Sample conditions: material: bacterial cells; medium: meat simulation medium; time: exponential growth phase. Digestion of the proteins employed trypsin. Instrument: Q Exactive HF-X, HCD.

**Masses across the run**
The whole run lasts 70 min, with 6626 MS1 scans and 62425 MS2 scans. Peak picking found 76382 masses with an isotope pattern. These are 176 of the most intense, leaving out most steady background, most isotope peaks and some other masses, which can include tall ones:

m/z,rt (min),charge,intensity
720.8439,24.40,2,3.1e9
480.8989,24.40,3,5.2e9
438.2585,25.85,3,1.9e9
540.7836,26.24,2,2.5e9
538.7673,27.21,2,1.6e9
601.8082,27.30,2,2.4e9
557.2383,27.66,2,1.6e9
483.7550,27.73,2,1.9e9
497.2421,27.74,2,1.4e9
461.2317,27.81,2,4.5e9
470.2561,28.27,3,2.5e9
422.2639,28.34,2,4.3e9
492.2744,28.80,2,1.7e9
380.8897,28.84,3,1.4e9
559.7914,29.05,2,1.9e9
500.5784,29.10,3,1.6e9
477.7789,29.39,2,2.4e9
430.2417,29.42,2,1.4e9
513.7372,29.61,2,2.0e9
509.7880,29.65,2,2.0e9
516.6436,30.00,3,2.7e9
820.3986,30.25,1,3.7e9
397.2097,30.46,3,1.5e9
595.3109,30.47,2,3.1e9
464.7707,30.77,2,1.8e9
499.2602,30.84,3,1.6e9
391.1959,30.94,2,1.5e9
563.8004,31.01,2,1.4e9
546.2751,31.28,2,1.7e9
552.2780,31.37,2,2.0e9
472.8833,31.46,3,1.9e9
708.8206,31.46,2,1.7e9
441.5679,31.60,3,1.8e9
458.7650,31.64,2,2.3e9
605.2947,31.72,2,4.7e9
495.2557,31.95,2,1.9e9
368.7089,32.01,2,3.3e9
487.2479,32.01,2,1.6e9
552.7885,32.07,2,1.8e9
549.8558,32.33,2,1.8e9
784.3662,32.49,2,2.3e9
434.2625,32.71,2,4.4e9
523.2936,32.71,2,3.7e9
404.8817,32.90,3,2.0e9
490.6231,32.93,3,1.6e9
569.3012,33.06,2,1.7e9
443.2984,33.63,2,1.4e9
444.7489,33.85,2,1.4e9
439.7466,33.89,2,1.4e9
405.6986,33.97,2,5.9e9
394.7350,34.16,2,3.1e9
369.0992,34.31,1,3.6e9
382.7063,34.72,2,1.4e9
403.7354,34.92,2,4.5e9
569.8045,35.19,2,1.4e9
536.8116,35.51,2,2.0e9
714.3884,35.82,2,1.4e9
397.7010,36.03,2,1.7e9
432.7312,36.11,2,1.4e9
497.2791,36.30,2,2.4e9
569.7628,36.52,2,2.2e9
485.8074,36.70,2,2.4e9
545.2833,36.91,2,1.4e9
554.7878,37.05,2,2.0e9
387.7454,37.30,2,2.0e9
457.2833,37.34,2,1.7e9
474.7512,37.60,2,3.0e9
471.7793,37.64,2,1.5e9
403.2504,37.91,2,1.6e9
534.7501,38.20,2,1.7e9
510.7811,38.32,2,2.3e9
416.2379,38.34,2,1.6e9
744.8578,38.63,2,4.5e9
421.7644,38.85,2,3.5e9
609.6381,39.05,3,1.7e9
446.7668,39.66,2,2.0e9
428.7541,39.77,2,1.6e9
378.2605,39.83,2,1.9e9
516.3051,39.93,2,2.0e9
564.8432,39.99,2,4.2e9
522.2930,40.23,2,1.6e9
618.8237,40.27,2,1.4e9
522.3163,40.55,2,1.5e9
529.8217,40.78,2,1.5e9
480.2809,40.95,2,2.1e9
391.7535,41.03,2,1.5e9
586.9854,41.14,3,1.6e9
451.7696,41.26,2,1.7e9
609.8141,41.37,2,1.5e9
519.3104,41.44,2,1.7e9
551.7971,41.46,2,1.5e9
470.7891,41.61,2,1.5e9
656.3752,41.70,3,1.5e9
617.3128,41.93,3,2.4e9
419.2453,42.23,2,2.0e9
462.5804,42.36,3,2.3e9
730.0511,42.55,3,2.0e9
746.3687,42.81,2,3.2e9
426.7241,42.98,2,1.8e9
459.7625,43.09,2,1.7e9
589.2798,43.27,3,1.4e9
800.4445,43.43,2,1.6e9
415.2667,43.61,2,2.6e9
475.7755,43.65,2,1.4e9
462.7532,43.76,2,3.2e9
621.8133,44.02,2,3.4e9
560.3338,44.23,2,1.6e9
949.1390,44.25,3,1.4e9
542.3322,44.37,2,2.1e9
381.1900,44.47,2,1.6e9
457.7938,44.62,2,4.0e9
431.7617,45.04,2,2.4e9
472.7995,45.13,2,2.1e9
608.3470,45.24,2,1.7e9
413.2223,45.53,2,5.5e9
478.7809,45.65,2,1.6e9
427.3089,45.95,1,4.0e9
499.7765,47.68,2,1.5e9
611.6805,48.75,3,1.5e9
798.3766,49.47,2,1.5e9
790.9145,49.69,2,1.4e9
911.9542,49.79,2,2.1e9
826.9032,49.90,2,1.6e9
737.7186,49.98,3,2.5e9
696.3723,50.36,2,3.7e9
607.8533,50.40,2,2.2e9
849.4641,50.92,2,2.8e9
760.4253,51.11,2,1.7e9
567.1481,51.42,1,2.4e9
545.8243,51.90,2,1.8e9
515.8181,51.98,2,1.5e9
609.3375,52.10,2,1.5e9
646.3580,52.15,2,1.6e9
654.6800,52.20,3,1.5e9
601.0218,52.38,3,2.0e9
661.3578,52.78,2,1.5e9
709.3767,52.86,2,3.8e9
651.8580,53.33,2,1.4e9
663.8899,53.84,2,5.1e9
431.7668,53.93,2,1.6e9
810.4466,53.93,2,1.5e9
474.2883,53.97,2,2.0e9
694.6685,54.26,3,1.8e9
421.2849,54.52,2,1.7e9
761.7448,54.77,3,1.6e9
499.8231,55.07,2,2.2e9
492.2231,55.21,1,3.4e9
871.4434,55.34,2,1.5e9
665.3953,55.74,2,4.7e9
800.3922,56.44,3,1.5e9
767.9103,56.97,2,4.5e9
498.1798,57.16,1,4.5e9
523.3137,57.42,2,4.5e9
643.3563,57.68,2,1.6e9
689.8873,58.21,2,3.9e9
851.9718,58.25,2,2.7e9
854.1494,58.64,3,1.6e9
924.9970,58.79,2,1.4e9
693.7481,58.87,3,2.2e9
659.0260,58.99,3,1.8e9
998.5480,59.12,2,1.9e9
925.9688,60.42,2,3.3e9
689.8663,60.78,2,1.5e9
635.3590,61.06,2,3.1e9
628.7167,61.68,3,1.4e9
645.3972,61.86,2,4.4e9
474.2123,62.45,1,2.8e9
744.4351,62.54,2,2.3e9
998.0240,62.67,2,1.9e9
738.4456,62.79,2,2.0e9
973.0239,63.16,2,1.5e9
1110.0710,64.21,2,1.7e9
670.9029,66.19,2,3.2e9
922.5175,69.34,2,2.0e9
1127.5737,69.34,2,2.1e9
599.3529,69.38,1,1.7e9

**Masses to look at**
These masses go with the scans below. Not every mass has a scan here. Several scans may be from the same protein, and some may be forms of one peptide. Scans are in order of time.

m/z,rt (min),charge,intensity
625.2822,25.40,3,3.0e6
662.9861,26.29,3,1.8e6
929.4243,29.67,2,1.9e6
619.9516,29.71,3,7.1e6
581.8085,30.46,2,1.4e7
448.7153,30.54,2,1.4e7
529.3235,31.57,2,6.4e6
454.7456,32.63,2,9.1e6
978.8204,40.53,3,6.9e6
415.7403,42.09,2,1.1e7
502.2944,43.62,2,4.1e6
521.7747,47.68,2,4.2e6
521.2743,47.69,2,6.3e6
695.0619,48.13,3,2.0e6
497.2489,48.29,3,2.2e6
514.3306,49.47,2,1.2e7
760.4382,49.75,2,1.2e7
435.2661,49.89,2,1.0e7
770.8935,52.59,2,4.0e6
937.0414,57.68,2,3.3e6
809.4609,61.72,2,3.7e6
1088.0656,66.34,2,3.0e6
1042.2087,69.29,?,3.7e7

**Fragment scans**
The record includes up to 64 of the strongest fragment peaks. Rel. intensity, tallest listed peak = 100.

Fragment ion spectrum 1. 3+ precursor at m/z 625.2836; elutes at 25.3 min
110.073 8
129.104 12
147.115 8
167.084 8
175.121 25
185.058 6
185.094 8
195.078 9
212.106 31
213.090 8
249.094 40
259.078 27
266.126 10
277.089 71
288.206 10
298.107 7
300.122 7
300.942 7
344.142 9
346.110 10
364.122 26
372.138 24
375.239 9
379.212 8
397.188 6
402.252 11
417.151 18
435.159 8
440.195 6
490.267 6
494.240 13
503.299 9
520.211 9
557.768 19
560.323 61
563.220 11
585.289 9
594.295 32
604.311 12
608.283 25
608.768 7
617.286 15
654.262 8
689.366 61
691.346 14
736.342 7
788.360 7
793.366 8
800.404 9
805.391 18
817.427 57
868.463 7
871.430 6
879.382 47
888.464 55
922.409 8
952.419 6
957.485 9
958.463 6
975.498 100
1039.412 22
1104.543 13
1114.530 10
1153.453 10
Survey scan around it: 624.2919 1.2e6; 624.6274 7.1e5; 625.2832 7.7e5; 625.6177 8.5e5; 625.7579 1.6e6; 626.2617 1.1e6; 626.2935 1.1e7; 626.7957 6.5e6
Likeliest peptide: HQLDNQGEM[+15.9949]NSNDSIR
Est. probability: 99%
Peak labels: y1 at 175.121 | y2 at 288.206 | y3 at 375.239 | y4 at 490.267 | y5 at 604.311 | y6 at 691.346 | y7 at 805.391 | y8 at 952.419 | b2 at 266.126 | b3 at 379.212 | b4 at 494.240 | b5 at 608.283 | b6 at 736.342 | b7 at 793.366 | b7^2 at 397.188 | b8 at 922.409 | y7-NH3 at 788.360 | Imm-H at 110.073

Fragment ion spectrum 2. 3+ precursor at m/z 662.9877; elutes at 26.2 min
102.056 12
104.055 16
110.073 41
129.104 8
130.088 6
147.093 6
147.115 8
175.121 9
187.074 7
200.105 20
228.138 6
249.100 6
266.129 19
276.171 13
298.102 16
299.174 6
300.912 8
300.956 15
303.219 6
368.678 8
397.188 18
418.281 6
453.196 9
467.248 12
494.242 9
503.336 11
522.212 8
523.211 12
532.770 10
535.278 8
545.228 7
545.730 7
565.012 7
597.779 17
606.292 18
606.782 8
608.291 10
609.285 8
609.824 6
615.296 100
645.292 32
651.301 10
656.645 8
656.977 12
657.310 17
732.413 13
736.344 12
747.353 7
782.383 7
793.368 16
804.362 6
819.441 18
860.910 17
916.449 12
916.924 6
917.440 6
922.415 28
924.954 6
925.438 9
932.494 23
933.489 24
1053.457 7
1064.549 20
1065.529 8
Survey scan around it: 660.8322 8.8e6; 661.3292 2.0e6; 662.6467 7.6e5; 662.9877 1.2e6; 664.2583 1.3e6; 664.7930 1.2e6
Likeliest peptide: HQLDNQGEMNSNDSIRK via the M+1 peak
Est. probability: 99%
Peak labels: y1 at 147.115 | y2 at 303.219 | y4 at 503.336 | y6 at 732.413 | y7 at 819.441 | y8 at 933.489 | y8^2 at 467.248 | y9^2 at 532.770 | y14^2 at 804.362 | y15^2 at 860.910 | y16^2 at 924.954 | b2 at 266.129 | b4 at 494.242 | b5 at 608.291 | b6 at 736.344 | b6^2 at 368.678 | b7 at 793.368 | b7^2 at 397.188 | b8 at 922.415 | b9 at 1053.457 | y1-H2O at 129.104 | y1-NH3 at 130.088 | y8-NH3 at 916.449 | b2-NH3 at 249.100 | b8-NH3^2 at 453.196 | parent-H2O^3 at 656.645 | parent-NH3^3 at 656.977 | int GE at 187.074 | Imm-E at 102.056 | Imm-M at 104.055 | Imm-H at 110.073 | parent-NH3^3 isotope at 657.310

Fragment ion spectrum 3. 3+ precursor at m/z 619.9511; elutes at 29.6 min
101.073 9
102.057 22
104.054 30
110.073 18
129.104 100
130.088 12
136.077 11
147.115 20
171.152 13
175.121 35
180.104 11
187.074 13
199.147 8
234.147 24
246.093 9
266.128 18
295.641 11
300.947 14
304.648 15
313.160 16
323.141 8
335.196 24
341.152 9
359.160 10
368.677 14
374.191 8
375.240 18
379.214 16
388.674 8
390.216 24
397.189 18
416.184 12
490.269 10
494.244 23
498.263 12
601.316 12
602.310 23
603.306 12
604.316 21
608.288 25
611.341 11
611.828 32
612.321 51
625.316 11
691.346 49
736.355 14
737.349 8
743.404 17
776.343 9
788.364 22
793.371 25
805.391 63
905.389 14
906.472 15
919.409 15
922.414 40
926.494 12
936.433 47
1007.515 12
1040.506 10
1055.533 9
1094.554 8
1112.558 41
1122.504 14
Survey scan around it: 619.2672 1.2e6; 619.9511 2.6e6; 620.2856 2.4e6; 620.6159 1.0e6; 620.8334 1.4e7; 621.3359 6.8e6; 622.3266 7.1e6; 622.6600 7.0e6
Compared with scan 1, the neutral mass is about 16.00 Da lighter. Shared peaks include that scan's b7^2, b8, y1, y3, y4, y5, y6 and y7. Shifted by that mass: that scan's y8 to 936.433.
Likeliest peptide: HQLDNQGEMNSNDSIR
Est. probability: 99%
Peak labels: y1 at 175.121 | y3 at 375.240 | y4 at 490.269 | y5 at 604.316 | y6 at 691.346 | y7 at 805.391 | y8 at 936.433 | y10 at 1122.504 | b2 at 266.128 | b3 at 379.214 | b4 at 494.244 | b5 at 608.288 | b5^2 at 304.648 | b6 at 736.355 | b6^2 at 368.677 | b7 at 793.371 | b7^2 at 397.189 | b8 at 922.414 | y7-NH3 at 788.364 | y8-NH3 at 919.409 | b5-H2O^2 at 295.641 | b7-NH3 at 776.343 | b7-NH3^2 at 388.674 | b8-NH3 at 905.389 | int GE at 187.074 | int MN at 246.093 | Imm-Q at 101.073 | Imm-E at 102.057 | Imm-M at 104.054 | Imm-H at 110.073
Further peaks fit a co-eluting peptide: KGESEVLYTSK (2+, m/z 620.83): y1 at 147.115 | y2 at 234.147 | y3 at 335.196 | y4 at 498.263 | b7 at 743.404 | b8 at 906.472 | y8 at 926.494 | b9 at 1007.515 | b10 at 1094.554 | y10 at 1112.558

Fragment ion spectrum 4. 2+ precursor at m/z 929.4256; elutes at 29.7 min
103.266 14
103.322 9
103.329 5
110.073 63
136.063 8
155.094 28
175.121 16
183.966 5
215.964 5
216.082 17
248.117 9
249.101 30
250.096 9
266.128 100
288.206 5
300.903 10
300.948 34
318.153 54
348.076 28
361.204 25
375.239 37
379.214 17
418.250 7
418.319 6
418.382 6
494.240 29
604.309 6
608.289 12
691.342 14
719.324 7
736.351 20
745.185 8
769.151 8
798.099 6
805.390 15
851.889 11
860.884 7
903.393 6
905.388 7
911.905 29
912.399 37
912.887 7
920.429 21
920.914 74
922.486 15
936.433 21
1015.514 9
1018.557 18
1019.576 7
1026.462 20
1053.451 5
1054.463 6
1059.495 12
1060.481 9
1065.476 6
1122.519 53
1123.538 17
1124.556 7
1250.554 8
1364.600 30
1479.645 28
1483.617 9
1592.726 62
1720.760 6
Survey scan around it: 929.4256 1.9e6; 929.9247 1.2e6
Same neutral mass as scan 3, in a different charge state and at about the same time. The peaks in common include scan 3's b5, b6, y1, y3, y5, y6, y7 and y8.
Likeliest peptide: HQLDNQGEMNSNDSIR
Est. probability: 99%
Peak labels: y1 at 175.121 | y2 at 288.206 | y3 at 375.239 | y5 at 604.309 | y6 at 691.342 | y7 at 805.390 | y8 at 936.433 | y9 at 1065.476 | y11 at 1250.554 | y12 at 1364.600 | y13 at 1479.645 | y14 at 1592.726 | y15 at 1720.760 | y15^2 at 860.884 | b2 at 266.128 | b3 at 379.214 | b4 at 494.240 | b5 at 608.289 | b6 at 736.351 | b9 at 1053.451 | b13 at 1483.617 | y15-H2O^2 at 851.889 | b2-H2O at 248.117 | b2-NH3 at 249.101 | b3-H2O at 361.204 | b6-NH3 at 719.324 | b8-NH3 at 905.388 | parent-H2O^2 at 920.429 | parent-NH3^2 at 920.914 | Imm-H at 110.073 | b9 isotope at 1054.463

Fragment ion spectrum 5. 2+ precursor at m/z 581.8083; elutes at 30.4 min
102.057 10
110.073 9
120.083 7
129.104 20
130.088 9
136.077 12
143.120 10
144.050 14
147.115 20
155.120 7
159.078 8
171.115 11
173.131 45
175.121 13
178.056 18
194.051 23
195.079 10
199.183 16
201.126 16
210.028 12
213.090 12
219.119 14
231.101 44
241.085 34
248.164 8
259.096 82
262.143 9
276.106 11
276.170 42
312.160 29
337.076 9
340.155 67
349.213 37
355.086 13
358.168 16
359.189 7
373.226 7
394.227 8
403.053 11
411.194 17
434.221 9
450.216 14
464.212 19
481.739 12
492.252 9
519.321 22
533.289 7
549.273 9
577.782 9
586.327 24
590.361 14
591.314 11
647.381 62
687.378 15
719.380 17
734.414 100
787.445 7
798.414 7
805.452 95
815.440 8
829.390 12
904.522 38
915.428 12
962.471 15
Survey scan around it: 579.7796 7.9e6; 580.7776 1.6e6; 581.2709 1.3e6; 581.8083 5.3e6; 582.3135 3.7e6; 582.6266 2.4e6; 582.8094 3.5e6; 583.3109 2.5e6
Likeliest peptide: EEVASGAGITTK
Est. probability: 99%
Peak labels: y1 at 147.115 | y2 at 248.164 | y3 at 349.213 | y5 at 519.321 | y6 at 590.361 | y7 at 647.381 | y8 at 734.414 | y9 at 805.452 | y10 at 904.522 | b2 at 259.096 | b3 at 358.168 | y1-H2O at 129.104 | y1-NH3 at 130.088 | y9-H2O at 787.445 | y9-H2O^2 at 394.227 | b2-H2O at 241.085 | b3-H2O at 340.155 | b4-H2O at 411.194 | a1 at 102.057 | a2 at 231.101 | int VA-CO at 143.120 | int AS at 159.078 | int VA at 171.115

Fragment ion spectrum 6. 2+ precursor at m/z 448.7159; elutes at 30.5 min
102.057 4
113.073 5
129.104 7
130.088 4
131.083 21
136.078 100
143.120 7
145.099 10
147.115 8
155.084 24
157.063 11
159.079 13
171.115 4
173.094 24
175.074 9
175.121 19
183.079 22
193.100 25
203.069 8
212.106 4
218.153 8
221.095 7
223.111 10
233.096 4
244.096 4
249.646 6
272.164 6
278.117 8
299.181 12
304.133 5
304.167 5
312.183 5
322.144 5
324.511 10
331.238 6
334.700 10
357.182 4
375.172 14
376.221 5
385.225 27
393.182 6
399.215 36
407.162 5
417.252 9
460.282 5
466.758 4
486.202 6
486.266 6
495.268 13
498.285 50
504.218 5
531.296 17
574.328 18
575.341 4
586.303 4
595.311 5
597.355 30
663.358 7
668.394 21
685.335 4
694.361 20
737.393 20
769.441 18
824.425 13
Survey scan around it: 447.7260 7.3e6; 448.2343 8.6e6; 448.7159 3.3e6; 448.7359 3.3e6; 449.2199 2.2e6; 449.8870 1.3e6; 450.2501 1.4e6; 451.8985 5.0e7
Likeliest peptide: SDYNLER
Est. probability: 99%
Peak labels: y1 at 175.121 | y2 at 304.167 | y3 at 417.252 | y4 at 531.296 | y5 at 694.361 | b2 at 203.069 | a2 at 175.074 | int NLE at 357.182 | Imm-E at 102.057 | Imm-Y at 136.078
Further peaks fit a co-eluting peptide: ASYNELAK (2+, m/z 448.23): y1 at 147.115 | b2 at 159.079 | y2 at 218.153 | b3 at 322.144 | y3 at 331.238 | y4 at 460.282 | y5 at 574.328 | y6 at 737.393 | y7 at 824.425

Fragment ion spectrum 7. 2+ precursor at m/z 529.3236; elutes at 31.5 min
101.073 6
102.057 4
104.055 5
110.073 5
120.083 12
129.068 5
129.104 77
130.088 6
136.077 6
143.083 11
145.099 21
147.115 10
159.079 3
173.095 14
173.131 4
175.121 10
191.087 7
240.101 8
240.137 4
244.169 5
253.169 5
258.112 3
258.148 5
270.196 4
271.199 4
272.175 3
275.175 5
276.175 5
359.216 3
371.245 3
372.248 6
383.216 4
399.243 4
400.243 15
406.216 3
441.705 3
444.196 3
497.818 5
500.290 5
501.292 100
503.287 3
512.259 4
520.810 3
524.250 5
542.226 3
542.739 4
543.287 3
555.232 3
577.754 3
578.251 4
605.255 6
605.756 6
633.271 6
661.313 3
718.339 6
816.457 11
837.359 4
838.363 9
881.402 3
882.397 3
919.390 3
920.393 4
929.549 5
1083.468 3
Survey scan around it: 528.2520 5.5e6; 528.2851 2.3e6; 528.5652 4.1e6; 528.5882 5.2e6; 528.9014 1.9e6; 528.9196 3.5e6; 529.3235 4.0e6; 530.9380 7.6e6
Likeliest peptide: KLAEIVEQK
Est. probability: 90%
Peak labels: y1 at 147.115 | y2 at 275.175 | y4 at 503.287 | y7 at 816.457 | y1-NH3 at 130.088 | y2-NH3 at 258.148 | parent-NH3^2 at 520.810

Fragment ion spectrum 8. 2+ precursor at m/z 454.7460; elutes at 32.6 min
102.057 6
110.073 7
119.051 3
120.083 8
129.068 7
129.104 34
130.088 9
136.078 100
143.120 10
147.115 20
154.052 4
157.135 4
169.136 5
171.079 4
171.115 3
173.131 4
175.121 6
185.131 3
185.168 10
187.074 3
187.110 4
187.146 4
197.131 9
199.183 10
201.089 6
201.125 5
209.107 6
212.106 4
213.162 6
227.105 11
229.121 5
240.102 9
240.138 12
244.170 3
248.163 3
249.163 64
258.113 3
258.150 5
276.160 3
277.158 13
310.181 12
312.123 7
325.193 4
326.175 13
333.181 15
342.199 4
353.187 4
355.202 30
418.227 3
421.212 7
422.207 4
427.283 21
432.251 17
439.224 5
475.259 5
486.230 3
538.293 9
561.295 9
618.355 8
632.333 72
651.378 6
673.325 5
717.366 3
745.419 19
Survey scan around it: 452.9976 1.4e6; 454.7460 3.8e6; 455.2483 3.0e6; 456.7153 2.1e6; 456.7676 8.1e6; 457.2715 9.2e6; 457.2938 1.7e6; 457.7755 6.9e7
Likeliest peptide: YLAEVGEK
Est. probability: 99%
Peak labels: y1 at 147.115 | y2 at 276.160 | y3 at 333.181 | y4 at 432.251 | y5 at 561.295 | y6 at 632.333 | y7 at 745.419 | b2 at 277.158 | y1-H2O at 129.104 | y1-NH3 at 130.088 | y2-H2O at 258.150 | a2 at 249.163 | int LA-CO at 157.135 | int LA at 185.131 | int GE at 187.074 | int AE at 201.089 | int EV-CO at 201.125 | int EV at 229.121 | Imm-E at 102.057 | Imm-Y at 136.078

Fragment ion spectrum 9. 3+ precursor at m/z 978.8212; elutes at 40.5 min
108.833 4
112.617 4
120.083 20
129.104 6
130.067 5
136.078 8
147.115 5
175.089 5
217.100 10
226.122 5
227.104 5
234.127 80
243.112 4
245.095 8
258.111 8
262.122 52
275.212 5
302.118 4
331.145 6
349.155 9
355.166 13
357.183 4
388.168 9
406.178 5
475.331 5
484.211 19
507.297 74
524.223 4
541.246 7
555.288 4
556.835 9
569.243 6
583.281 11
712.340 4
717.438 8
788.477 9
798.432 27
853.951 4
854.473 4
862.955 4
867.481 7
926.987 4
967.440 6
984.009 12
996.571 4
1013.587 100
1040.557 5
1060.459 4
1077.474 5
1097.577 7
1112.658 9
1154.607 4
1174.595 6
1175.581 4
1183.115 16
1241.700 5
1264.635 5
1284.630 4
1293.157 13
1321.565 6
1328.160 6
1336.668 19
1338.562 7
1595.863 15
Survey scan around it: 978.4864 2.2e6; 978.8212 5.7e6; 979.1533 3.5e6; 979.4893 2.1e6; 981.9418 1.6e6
Likeliest peptide: NFSGYGNNLNQEPEQEVPQANQSLKK via the M+1 peak
Est. probability: 99%
Peak labels: y1 at 147.115 | y2 at 275.212 | y4 at 475.331 | y6 at 717.438 | y7 at 788.477 | y9 at 1013.587 | y9^2 at 507.297 | y10 at 1112.658 | y10^2 at 556.835 | y11 at 1241.700 | y14 at 1595.863 | y14^2 at 798.432 | y15^2 at 862.955 | y16^2 at 926.987 | y17^2 at 984.009 | y18^2 at 1040.557 | y19^2 at 1097.577 | y20^2 at 1154.607 | y21^2 at 1183.115 | y22^2 at 1264.635 | y23^2 at 1293.157 | y24^2 at 1336.668 | b2 at 262.122 | b3 at 349.155 | b4 at 406.178 | b5 at 569.243 | b9 at 967.440 | y1-H2O at 129.104 | y9-NH3 at 996.571 | y15-H2O^2 at 853.951 | y21-NH3^2 at 1174.595 | y23-NH3^2 at 1284.630 | y24-NH3^2 at 1328.160 | b2-NH3 at 245.095 | b3-H2O at 331.145 | b4-H2O at 388.168 | b12-NH3 at 1321.565 | a2 at 234.127 | a5 at 541.246 | int PQ at 226.122 | int EP at 227.104 | int NQ at 243.112 | int QE at 258.111 | int QEP at 355.166 | int QEV at 357.183 | int QEPE at 484.211 | int PEQEV at 583.281 | Imm-F at 120.083 | Imm-Y at 136.078

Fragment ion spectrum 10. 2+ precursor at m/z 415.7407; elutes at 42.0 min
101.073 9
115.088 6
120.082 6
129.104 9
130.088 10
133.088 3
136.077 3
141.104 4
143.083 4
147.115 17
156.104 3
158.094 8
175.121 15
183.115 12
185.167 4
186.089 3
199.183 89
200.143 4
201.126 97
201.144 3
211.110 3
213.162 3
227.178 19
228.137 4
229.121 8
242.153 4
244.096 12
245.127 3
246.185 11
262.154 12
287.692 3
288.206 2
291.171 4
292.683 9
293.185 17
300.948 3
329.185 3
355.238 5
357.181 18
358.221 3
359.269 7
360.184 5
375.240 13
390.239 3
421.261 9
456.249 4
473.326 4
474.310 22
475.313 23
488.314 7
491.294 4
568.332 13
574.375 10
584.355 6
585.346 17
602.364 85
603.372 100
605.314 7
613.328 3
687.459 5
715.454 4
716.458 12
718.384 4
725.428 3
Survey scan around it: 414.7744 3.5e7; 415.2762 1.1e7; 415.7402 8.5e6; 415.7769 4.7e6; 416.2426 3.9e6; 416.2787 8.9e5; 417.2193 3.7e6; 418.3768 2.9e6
Likeliest peptide: DLNELVK
Est. probability: 95%
Peak labels: y1 at 147.115 | y2 at 246.185 | y3 at 359.269 | y4 at 488.314 | y5 at 602.364 | y6^2 at 358.221 | b2 at 229.121 | y1-H2O at 129.104 | y1-NH3 at 130.088 | b2-H2O at 211.110 | a2 at 201.126

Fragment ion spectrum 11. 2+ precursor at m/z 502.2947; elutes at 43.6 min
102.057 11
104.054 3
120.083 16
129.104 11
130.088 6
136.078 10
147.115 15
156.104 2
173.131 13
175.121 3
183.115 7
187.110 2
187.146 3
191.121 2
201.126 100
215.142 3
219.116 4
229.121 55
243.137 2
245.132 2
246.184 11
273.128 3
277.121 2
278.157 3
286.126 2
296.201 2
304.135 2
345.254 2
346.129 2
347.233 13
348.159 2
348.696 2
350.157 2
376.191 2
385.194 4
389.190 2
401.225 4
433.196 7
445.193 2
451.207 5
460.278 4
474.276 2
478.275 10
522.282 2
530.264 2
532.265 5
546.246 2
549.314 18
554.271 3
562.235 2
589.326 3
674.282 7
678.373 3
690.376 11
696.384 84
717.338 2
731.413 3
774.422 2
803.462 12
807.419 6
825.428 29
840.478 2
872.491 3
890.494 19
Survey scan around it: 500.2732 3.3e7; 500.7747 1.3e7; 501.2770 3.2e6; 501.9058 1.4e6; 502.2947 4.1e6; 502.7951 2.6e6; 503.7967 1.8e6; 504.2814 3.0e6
Likeliest peptide: ISLTEDVVK
Est. probability: 99%
Peak labels: y1 at 147.115 | y2 at 246.184 | y3 at 345.254 | y4 at 460.278 | y5 at 589.326 | y6 at 690.376 | y7 at 803.462 | y8 at 890.494 | b2 at 201.126 | y1-H2O at 129.104 | y1-NH3 at 130.088 | y8-H2O at 872.491 | b2-H2O at 183.115 | b3-H2O at 296.201 | a2 at 173.131 | int TED at 346.129 | Imm-E at 102.057

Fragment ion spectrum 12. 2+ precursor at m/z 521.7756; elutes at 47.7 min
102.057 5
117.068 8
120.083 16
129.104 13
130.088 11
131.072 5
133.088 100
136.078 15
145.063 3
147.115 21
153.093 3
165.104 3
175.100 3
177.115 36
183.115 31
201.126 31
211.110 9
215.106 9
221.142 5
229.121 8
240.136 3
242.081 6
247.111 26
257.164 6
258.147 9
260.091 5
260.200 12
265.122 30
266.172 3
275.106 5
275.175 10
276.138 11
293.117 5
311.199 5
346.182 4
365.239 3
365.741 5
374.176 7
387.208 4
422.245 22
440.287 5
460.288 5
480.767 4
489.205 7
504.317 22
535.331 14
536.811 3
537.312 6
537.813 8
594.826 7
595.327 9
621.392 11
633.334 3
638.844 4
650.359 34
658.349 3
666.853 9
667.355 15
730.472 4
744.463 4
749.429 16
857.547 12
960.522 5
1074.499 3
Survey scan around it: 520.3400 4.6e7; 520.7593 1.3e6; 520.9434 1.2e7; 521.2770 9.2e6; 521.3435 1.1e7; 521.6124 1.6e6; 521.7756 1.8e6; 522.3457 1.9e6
Likeliest peptide: EYVDIFQK via the M+1 peak
Est. probability: 99%
Peak labels: y1 at 147.115 | y2 at 275.175 | y3 at 422.245 | y4 at 535.331 | y5 at 650.359 | y6 at 749.429 | b2 at 293.117 | y1-H2O at 129.104 | y1-NH3 at 130.088 | y2-H2O at 257.164 | y2-NH3 at 258.147 | y5-NH3 at 633.334 | b2-H2O at 275.106 | b3-H2O at 374.176 | b4-H2O at 489.205 | a1 at 102.057 | a2 at 265.122 | Imm-F at 120.083 | Imm-Y at 136.078

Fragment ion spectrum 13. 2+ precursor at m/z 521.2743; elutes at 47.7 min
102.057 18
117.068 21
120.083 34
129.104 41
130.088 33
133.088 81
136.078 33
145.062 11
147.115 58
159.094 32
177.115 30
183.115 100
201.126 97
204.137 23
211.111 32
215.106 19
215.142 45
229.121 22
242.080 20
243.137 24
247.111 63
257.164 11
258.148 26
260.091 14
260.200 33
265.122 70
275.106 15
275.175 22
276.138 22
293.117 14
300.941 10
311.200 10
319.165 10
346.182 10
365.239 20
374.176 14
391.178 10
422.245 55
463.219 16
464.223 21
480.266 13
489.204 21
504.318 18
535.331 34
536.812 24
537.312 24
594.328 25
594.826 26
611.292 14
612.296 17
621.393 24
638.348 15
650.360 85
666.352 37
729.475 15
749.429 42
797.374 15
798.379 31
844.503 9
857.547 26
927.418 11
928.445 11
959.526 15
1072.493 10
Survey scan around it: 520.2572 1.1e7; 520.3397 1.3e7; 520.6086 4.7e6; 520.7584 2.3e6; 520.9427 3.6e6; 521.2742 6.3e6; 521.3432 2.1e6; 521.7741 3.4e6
Likeliest peptide: EYVDIFQK
Est. probability: 99%
Peak labels: y1 at 147.115 | y2 at 275.175 | y3 at 422.245 | y4 at 535.331 | y5 at 650.360 | y6 at 749.429 | b2 at 293.117 | y1-H2O at 129.104 | y1-NH3 at 130.088 | y2-H2O at 257.164 | y2-NH3 at 258.148 | b2-H2O at 275.106 | b3-H2O at 374.176 | b4-H2O at 489.204 | a1 at 102.057 | a2 at 265.122 | Imm-F at 120.083 | Imm-Y at 136.078

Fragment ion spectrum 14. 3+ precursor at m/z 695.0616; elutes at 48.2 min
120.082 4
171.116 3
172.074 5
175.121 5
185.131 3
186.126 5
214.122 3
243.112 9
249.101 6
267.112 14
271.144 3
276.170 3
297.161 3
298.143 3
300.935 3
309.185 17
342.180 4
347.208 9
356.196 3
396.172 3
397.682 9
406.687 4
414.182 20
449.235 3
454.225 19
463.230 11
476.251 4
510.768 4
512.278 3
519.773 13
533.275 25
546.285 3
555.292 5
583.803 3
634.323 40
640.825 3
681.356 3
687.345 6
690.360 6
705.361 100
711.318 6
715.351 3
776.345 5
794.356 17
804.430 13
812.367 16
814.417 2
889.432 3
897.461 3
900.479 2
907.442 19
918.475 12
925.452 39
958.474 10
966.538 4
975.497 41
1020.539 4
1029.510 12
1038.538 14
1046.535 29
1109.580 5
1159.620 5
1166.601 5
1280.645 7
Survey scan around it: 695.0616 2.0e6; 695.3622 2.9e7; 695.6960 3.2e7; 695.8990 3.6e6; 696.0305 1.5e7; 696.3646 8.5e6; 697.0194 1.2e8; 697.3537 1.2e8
Likeliest peptide: unassigned

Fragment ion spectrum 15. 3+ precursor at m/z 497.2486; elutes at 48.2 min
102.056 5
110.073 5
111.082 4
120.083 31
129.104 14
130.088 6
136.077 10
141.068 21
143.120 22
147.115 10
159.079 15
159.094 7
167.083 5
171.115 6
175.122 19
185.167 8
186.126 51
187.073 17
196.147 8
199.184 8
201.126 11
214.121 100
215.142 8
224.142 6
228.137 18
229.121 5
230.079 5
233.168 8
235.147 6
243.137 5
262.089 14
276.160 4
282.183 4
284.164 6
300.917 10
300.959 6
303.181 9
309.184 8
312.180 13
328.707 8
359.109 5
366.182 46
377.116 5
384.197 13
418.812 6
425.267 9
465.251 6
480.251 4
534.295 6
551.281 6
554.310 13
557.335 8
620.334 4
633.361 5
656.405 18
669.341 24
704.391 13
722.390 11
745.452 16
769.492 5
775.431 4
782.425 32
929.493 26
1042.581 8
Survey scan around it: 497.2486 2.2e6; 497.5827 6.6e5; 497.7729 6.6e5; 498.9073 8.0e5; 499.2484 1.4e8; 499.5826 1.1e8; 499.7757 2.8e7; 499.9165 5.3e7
Likeliest peptide: ADGGM[+15.9949]LFLDEIHR
Est. probability: 99%
Peak labels: y1 at 175.122 | y2 at 312.180 | y3 at 425.267 | y4 at 554.310 | y5 at 669.341 | y6 at 782.425 | y7 at 929.493 | y7^2 at 465.251 | y8 at 1042.581 | b2 at 187.073 | a2 at 159.079 | int DGG at 230.079 | int GGM[+15.9949] at 262.089 | int DGGM[+15.9949] at 377.116 | Imm-E at 102.056 | Imm-H at 110.073 | Imm-F at 120.083

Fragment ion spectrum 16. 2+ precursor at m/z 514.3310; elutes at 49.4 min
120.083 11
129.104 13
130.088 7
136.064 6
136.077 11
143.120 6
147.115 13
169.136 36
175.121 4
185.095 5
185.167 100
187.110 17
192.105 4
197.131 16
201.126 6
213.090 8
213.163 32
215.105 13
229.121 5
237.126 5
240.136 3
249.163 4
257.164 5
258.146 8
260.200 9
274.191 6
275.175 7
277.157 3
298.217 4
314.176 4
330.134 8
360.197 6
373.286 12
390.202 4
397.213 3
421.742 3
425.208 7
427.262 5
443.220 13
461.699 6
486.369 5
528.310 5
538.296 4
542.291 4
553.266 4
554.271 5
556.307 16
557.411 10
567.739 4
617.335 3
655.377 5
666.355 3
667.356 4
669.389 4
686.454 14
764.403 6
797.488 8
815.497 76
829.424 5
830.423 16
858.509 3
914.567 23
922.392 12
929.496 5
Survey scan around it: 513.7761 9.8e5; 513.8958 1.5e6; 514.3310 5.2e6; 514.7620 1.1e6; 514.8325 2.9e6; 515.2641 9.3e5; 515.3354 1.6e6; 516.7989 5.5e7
Likeliest peptide: IVEEALLIK
Est. probability: 99%
Peak labels: y1 at 147.115 | y2 at 260.200 | y3 at 373.286 | y4 at 486.369 | y5 at 557.411 | y6 at 686.454 | y7 at 815.497 | y8 at 914.567 | b2 at 213.163 | b5 at 542.291 | b6 at 655.377 | y1-H2O at 129.104 | y1-NH3 at 130.088 | y7-H2O at 797.488 | a2 at 185.167 | int VE-CO at 201.126 | int VE at 229.121 | int ALL at 298.217 | int EAL at 314.176 | int EEA at 330.134 | int EALL at 427.262 | int EEAL at 443.220

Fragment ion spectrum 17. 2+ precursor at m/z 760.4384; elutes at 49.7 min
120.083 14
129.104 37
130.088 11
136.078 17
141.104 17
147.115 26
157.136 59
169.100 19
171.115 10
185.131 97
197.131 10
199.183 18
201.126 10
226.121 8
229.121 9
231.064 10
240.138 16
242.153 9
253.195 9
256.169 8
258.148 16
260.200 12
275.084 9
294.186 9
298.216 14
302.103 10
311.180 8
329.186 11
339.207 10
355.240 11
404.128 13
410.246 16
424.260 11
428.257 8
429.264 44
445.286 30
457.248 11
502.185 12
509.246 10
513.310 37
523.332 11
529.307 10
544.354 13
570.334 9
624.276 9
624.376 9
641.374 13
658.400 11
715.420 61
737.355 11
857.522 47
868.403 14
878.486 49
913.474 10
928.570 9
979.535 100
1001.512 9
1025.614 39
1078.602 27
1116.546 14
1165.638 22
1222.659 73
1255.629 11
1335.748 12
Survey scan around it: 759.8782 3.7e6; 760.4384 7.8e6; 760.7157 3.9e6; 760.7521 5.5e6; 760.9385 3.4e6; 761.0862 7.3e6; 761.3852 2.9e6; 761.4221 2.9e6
Likeliest peptide: ALIGSVTYGNVGQLK
Est. probability: 99%
Peak labels: y1 at 147.115 | y2 at 260.200 | y4 at 445.286 | y5 at 544.354 | y6 at 658.400 | y7 at 715.420 | y8 at 878.486 | y9 at 979.535 | y10 at 1078.602 | y11 at 1165.638 | y12 at 1222.659 | y13 at 1335.748 | b2 at 185.131 | b3 at 298.216 | b4 at 355.240 | y1-H2O at 129.104 | y1-NH3 at 130.088 | y4-NH3 at 428.257 | y6-NH3 at 641.374 | b5-H2O at 424.260 | b6-H2O at 523.332 | b7-H2O at 624.376 | a2 at 157.136 | int IG at 171.115 | int VT at 201.126 | int IGS-H2O at 240.138 | int QL at 242.153 | int IGS at 258.148 | Imm-Y at 136.078

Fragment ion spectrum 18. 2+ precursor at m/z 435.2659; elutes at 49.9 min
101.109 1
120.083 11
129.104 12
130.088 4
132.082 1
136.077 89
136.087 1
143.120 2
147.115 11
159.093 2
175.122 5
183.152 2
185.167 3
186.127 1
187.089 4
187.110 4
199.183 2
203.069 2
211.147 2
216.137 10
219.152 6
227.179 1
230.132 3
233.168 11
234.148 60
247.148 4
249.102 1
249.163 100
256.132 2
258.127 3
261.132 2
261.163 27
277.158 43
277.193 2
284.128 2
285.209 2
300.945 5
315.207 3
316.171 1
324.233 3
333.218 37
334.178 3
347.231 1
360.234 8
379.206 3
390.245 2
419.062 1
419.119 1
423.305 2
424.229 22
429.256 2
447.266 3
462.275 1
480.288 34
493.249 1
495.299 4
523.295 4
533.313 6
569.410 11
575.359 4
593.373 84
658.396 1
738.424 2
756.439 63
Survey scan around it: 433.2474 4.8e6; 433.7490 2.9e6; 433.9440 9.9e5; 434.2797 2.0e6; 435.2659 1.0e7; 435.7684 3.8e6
Likeliest peptide: IYLFVSK
Est. probability: 99%
Peak labels: y1 at 147.115 | y2 at 234.148 | y3 at 333.218 | y4 at 480.288 | y5 at 593.373 | y6 at 756.439 | b2 at 277.158 | b3 at 390.245 | y1-H2O at 129.104 | y1-NH3 at 130.088 | y2-H2O at 216.137 | y3-H2O at 315.207 | y4-H2O at 462.275 | y5-H2O at 575.359 | y6-H2O at 738.424 | a2 at 249.163 | int VS at 187.110 | int FV-CO at 219.152 | int LF-CO at 233.168 | int FV at 247.148 | int LF at 261.163 | int FVS-H2O at 316.171 | int FVS at 334.178 | int LFV at 360.234 | int YLF at 424.229 | int LFVS at 447.266 | int YLFV at 523.295 | Imm-K at 101.109 | Imm-F at 120.083 | Imm-Y at 136.077

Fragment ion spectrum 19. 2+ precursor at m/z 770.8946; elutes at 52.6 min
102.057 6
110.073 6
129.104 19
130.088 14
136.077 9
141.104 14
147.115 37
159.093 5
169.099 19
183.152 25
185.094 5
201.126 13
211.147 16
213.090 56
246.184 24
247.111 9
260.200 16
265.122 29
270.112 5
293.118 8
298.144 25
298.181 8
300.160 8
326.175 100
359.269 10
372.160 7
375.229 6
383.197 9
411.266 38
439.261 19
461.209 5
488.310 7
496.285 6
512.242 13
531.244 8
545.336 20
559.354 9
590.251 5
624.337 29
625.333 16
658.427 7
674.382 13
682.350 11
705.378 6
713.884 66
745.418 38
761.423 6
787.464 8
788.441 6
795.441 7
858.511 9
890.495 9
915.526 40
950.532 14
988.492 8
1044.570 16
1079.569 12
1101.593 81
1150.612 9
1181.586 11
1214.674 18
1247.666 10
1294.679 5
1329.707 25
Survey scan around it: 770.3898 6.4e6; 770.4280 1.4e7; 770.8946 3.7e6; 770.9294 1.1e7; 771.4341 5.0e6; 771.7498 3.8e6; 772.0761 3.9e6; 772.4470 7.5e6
Likeliest peptide: EYPAEYEVALDIK via the M+1 peak
Est. probability: 99%
Peak labels: y1 at 147.115 | y2 at 260.200 | y3 at 375.229 | y4 at 488.310 | y5 at 559.354 | y6 at 658.427 | y7 at 787.464 | y8 at 950.532 | y9 at 1079.569 | y10 at 1150.612 | y11 at 1247.666 | y11^2 at 624.337 | b2 at 293.118 | b4 at 461.209 | b5 at 590.251 | y1-H2O at 129.104 | y1-NH3 at 130.088 | b3-H2O at 372.160 | a1 at 102.057 | a2 at 265.122 | int PAE at 298.144 | int EVA at 300.160 | Imm-Y at 136.077

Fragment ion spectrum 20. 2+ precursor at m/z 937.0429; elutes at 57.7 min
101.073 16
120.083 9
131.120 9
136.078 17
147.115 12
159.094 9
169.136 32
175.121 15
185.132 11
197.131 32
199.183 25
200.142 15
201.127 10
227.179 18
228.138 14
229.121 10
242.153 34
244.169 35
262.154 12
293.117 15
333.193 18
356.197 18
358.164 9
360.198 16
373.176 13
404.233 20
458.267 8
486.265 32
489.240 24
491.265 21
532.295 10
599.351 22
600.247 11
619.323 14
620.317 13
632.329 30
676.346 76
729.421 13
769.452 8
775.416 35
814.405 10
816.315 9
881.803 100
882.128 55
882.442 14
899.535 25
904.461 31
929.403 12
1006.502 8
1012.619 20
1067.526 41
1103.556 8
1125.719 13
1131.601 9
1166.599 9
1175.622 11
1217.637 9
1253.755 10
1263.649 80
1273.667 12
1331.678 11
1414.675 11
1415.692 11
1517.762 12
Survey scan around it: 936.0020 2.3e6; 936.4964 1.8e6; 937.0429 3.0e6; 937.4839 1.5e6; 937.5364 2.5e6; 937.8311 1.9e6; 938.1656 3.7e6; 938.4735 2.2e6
Likeliest peptide: LQTNYQLIAVTGIVDPK
Est. probability: 90%
Peak labels: y1 at 147.115 | y2 at 244.169 | y4 at 458.267 | y7 at 729.421 | y9 at 899.535 | y10 at 1012.619 | y12 at 1253.755 | b2 at 242.153 | b5 at 620.317 | Imm-Q at 101.073 | Imm-Y at 136.078

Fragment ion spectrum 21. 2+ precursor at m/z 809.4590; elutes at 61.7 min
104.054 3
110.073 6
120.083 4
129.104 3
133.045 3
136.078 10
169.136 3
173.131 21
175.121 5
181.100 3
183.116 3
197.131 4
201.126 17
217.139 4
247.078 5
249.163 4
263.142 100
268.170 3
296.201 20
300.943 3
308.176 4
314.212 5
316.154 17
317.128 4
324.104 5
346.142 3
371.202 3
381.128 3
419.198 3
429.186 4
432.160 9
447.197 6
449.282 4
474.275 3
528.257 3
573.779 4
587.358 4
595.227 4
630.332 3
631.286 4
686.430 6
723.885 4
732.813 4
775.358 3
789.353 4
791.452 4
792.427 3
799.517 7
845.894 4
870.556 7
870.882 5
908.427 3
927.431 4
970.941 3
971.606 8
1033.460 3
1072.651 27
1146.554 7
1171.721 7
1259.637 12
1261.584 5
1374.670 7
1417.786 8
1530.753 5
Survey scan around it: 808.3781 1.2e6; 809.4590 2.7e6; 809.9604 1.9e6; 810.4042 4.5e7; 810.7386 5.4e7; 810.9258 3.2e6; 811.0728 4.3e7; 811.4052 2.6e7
Likeliest peptide: TVDMVTTALVLEVAR
Est. probability: 99%
Peak labels: y1 at 175.121 | y4 at 474.275 | y5 at 587.358 | y6 at 686.430 | y7 at 799.517 | y8 at 870.556 | y9 at 971.606 | y10 at 1072.651 | y11 at 1171.721 | y13 at 1417.786 | b2 at 201.126 | b3 at 316.154 | b4 at 447.197 | b2-H2O at 183.116 | b4-H2O at 429.186 | b5-H2O at 528.257 | a2 at 173.131 | Imm-M at 104.054

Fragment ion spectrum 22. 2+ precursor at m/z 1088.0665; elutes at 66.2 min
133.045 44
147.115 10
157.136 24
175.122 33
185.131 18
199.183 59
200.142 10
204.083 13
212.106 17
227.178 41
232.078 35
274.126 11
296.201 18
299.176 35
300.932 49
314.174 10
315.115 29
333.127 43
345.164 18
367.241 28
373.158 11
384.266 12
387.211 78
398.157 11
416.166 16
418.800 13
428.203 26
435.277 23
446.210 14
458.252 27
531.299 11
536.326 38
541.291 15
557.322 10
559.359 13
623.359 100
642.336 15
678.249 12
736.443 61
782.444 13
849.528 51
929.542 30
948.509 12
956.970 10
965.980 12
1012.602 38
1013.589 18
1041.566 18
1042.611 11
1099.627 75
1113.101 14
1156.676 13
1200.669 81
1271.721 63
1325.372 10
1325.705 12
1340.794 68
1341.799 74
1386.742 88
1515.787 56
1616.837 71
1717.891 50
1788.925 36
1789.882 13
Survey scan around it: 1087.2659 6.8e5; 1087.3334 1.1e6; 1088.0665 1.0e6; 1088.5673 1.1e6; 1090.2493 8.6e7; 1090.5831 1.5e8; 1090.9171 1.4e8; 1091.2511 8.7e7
Likeliest peptide: IIC[+57.0215]ATTEDATSYLLSTFIR
Est. probability: 99%
Peak labels: y1 at 175.122 | y3 at 435.277 | y4 at 536.326 | y5 at 623.359 | y6 at 736.443 | y7 at 849.528 | y8 at 1012.602 | y9 at 1099.627 | y10 at 1200.669 | y11 at 1271.721 | y12 at 1386.742 | y13 at 1515.787 | y14 at 1616.837 | y15 at 1717.891 | y16 at 1788.925 | b2 at 227.178 | b3 at 387.211 | b4 at 458.252 | y17-H2O^2 at 965.980 | b5-H2O at 541.291 | b6-H2O at 642.336 | a2 at 199.183 | int C[+57.0215]A-CO at 204.083 | int C[+57.0215]A at 232.078 | int IC[+57.0215] at 274.126 | int C[+57.0215]AT-H2O at 315.115 | int C[+57.0215]AT at 333.127 | int IC[+57.0215]A at 345.164 | int IC[+57.0215]AT at 446.210 | Imm-C(cam) at 133.045

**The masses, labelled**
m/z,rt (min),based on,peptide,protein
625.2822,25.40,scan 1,HQLDNQGEM[+15.9949]NSNDSIR,DNA translocase FtsK (A0AAW9JSU8)
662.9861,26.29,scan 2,HQLDNQGEMNSNDSIRK via the M+1 peak,DNA translocase FtsK (A0AAW9JSU8)
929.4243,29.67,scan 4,HQLDNQGEMNSNDSIR,DNA translocase FtsK (A0AAW9JSU8)
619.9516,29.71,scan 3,HQLDNQGEMNSNDSIR,DNA translocase FtsK (A0AAW9JSU8)
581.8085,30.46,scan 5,EEVASGAGITTK,DNA translocase FtsK (A0AAW9JSU8)
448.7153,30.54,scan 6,SDYNLER,DNA translocase FtsK (A0AAW9JSU8)
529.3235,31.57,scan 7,KLAEIVEQK,DNA translocase FtsK (A0AAW9JSU8)
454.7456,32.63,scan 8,YLAEVGEK,DNA translocase FtsK (A0AAW9JSU8)
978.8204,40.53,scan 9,NFSGYGNNLNQEPEQEVPQANQSLKK via the M+1 peak,DNA translocase FtsK (A0AAW9JSU8)
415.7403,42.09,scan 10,DLNELVK,DNA translocase FtsK (A0AAW9JSU8)
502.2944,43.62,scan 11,ISLTEDVVK,DNA translocase FtsK (A0AAW9JSU8)
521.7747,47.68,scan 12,EYVDIFQK via the M+1 peak,DNA translocase FtsK (A0AAW9JSU8)
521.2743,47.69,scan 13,EYVDIFQK,DNA translocase FtsK (A0AAW9JSU8)
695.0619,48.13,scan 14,not assigned,-
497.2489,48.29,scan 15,ADGGM[+15.9949]LFLDEIHR,DNA translocase FtsK (A0AAW9JSU8)
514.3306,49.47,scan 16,IVEEALLIK,DNA translocase FtsK (A0AAW9JSU8)
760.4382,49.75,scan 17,ALIGSVTYGNVGQLK,DNA translocase FtsK (A0AAW9JSU8)
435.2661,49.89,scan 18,IYLFVSK,DNA translocase FtsK (A0AAW9JSU8)
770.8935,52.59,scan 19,EYPAEYEVALDIK via the M+1 peak,DNA translocase FtsK (A0AAW9JSU8)
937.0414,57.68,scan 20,LQTNYQLIAVTGIVDPK,DNA translocase FtsK (A0AAW9JSU8)
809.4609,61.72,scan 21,TVDMVTTALVLEVAR,DNA translocase FtsK (A0AAW9JSU8)
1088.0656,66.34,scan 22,IIC[+57.0215]ATTEDATSYLLSTFIR,DNA translocase FtsK (A0AAW9JSU8)
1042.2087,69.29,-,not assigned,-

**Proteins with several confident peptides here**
- Scans 1, 2, 3, 4, 5, 6, 7, 8, 9, 10, 11, 12, 13, 15, 16, 17, 18, 19, 20, 21 and 22: 18 peptides of DNA translocase FtsK (RAK27_14605, A0AAW9JSU8). These scans cover residues 7-13, 21-32, 48-54, 94-101, 203-215, 249-267, 305-328, 455-463, 502-518, 522-534, 654-668, 686-711, 734-741, 760-776, 890-896 and 906-914 of its 936 residues.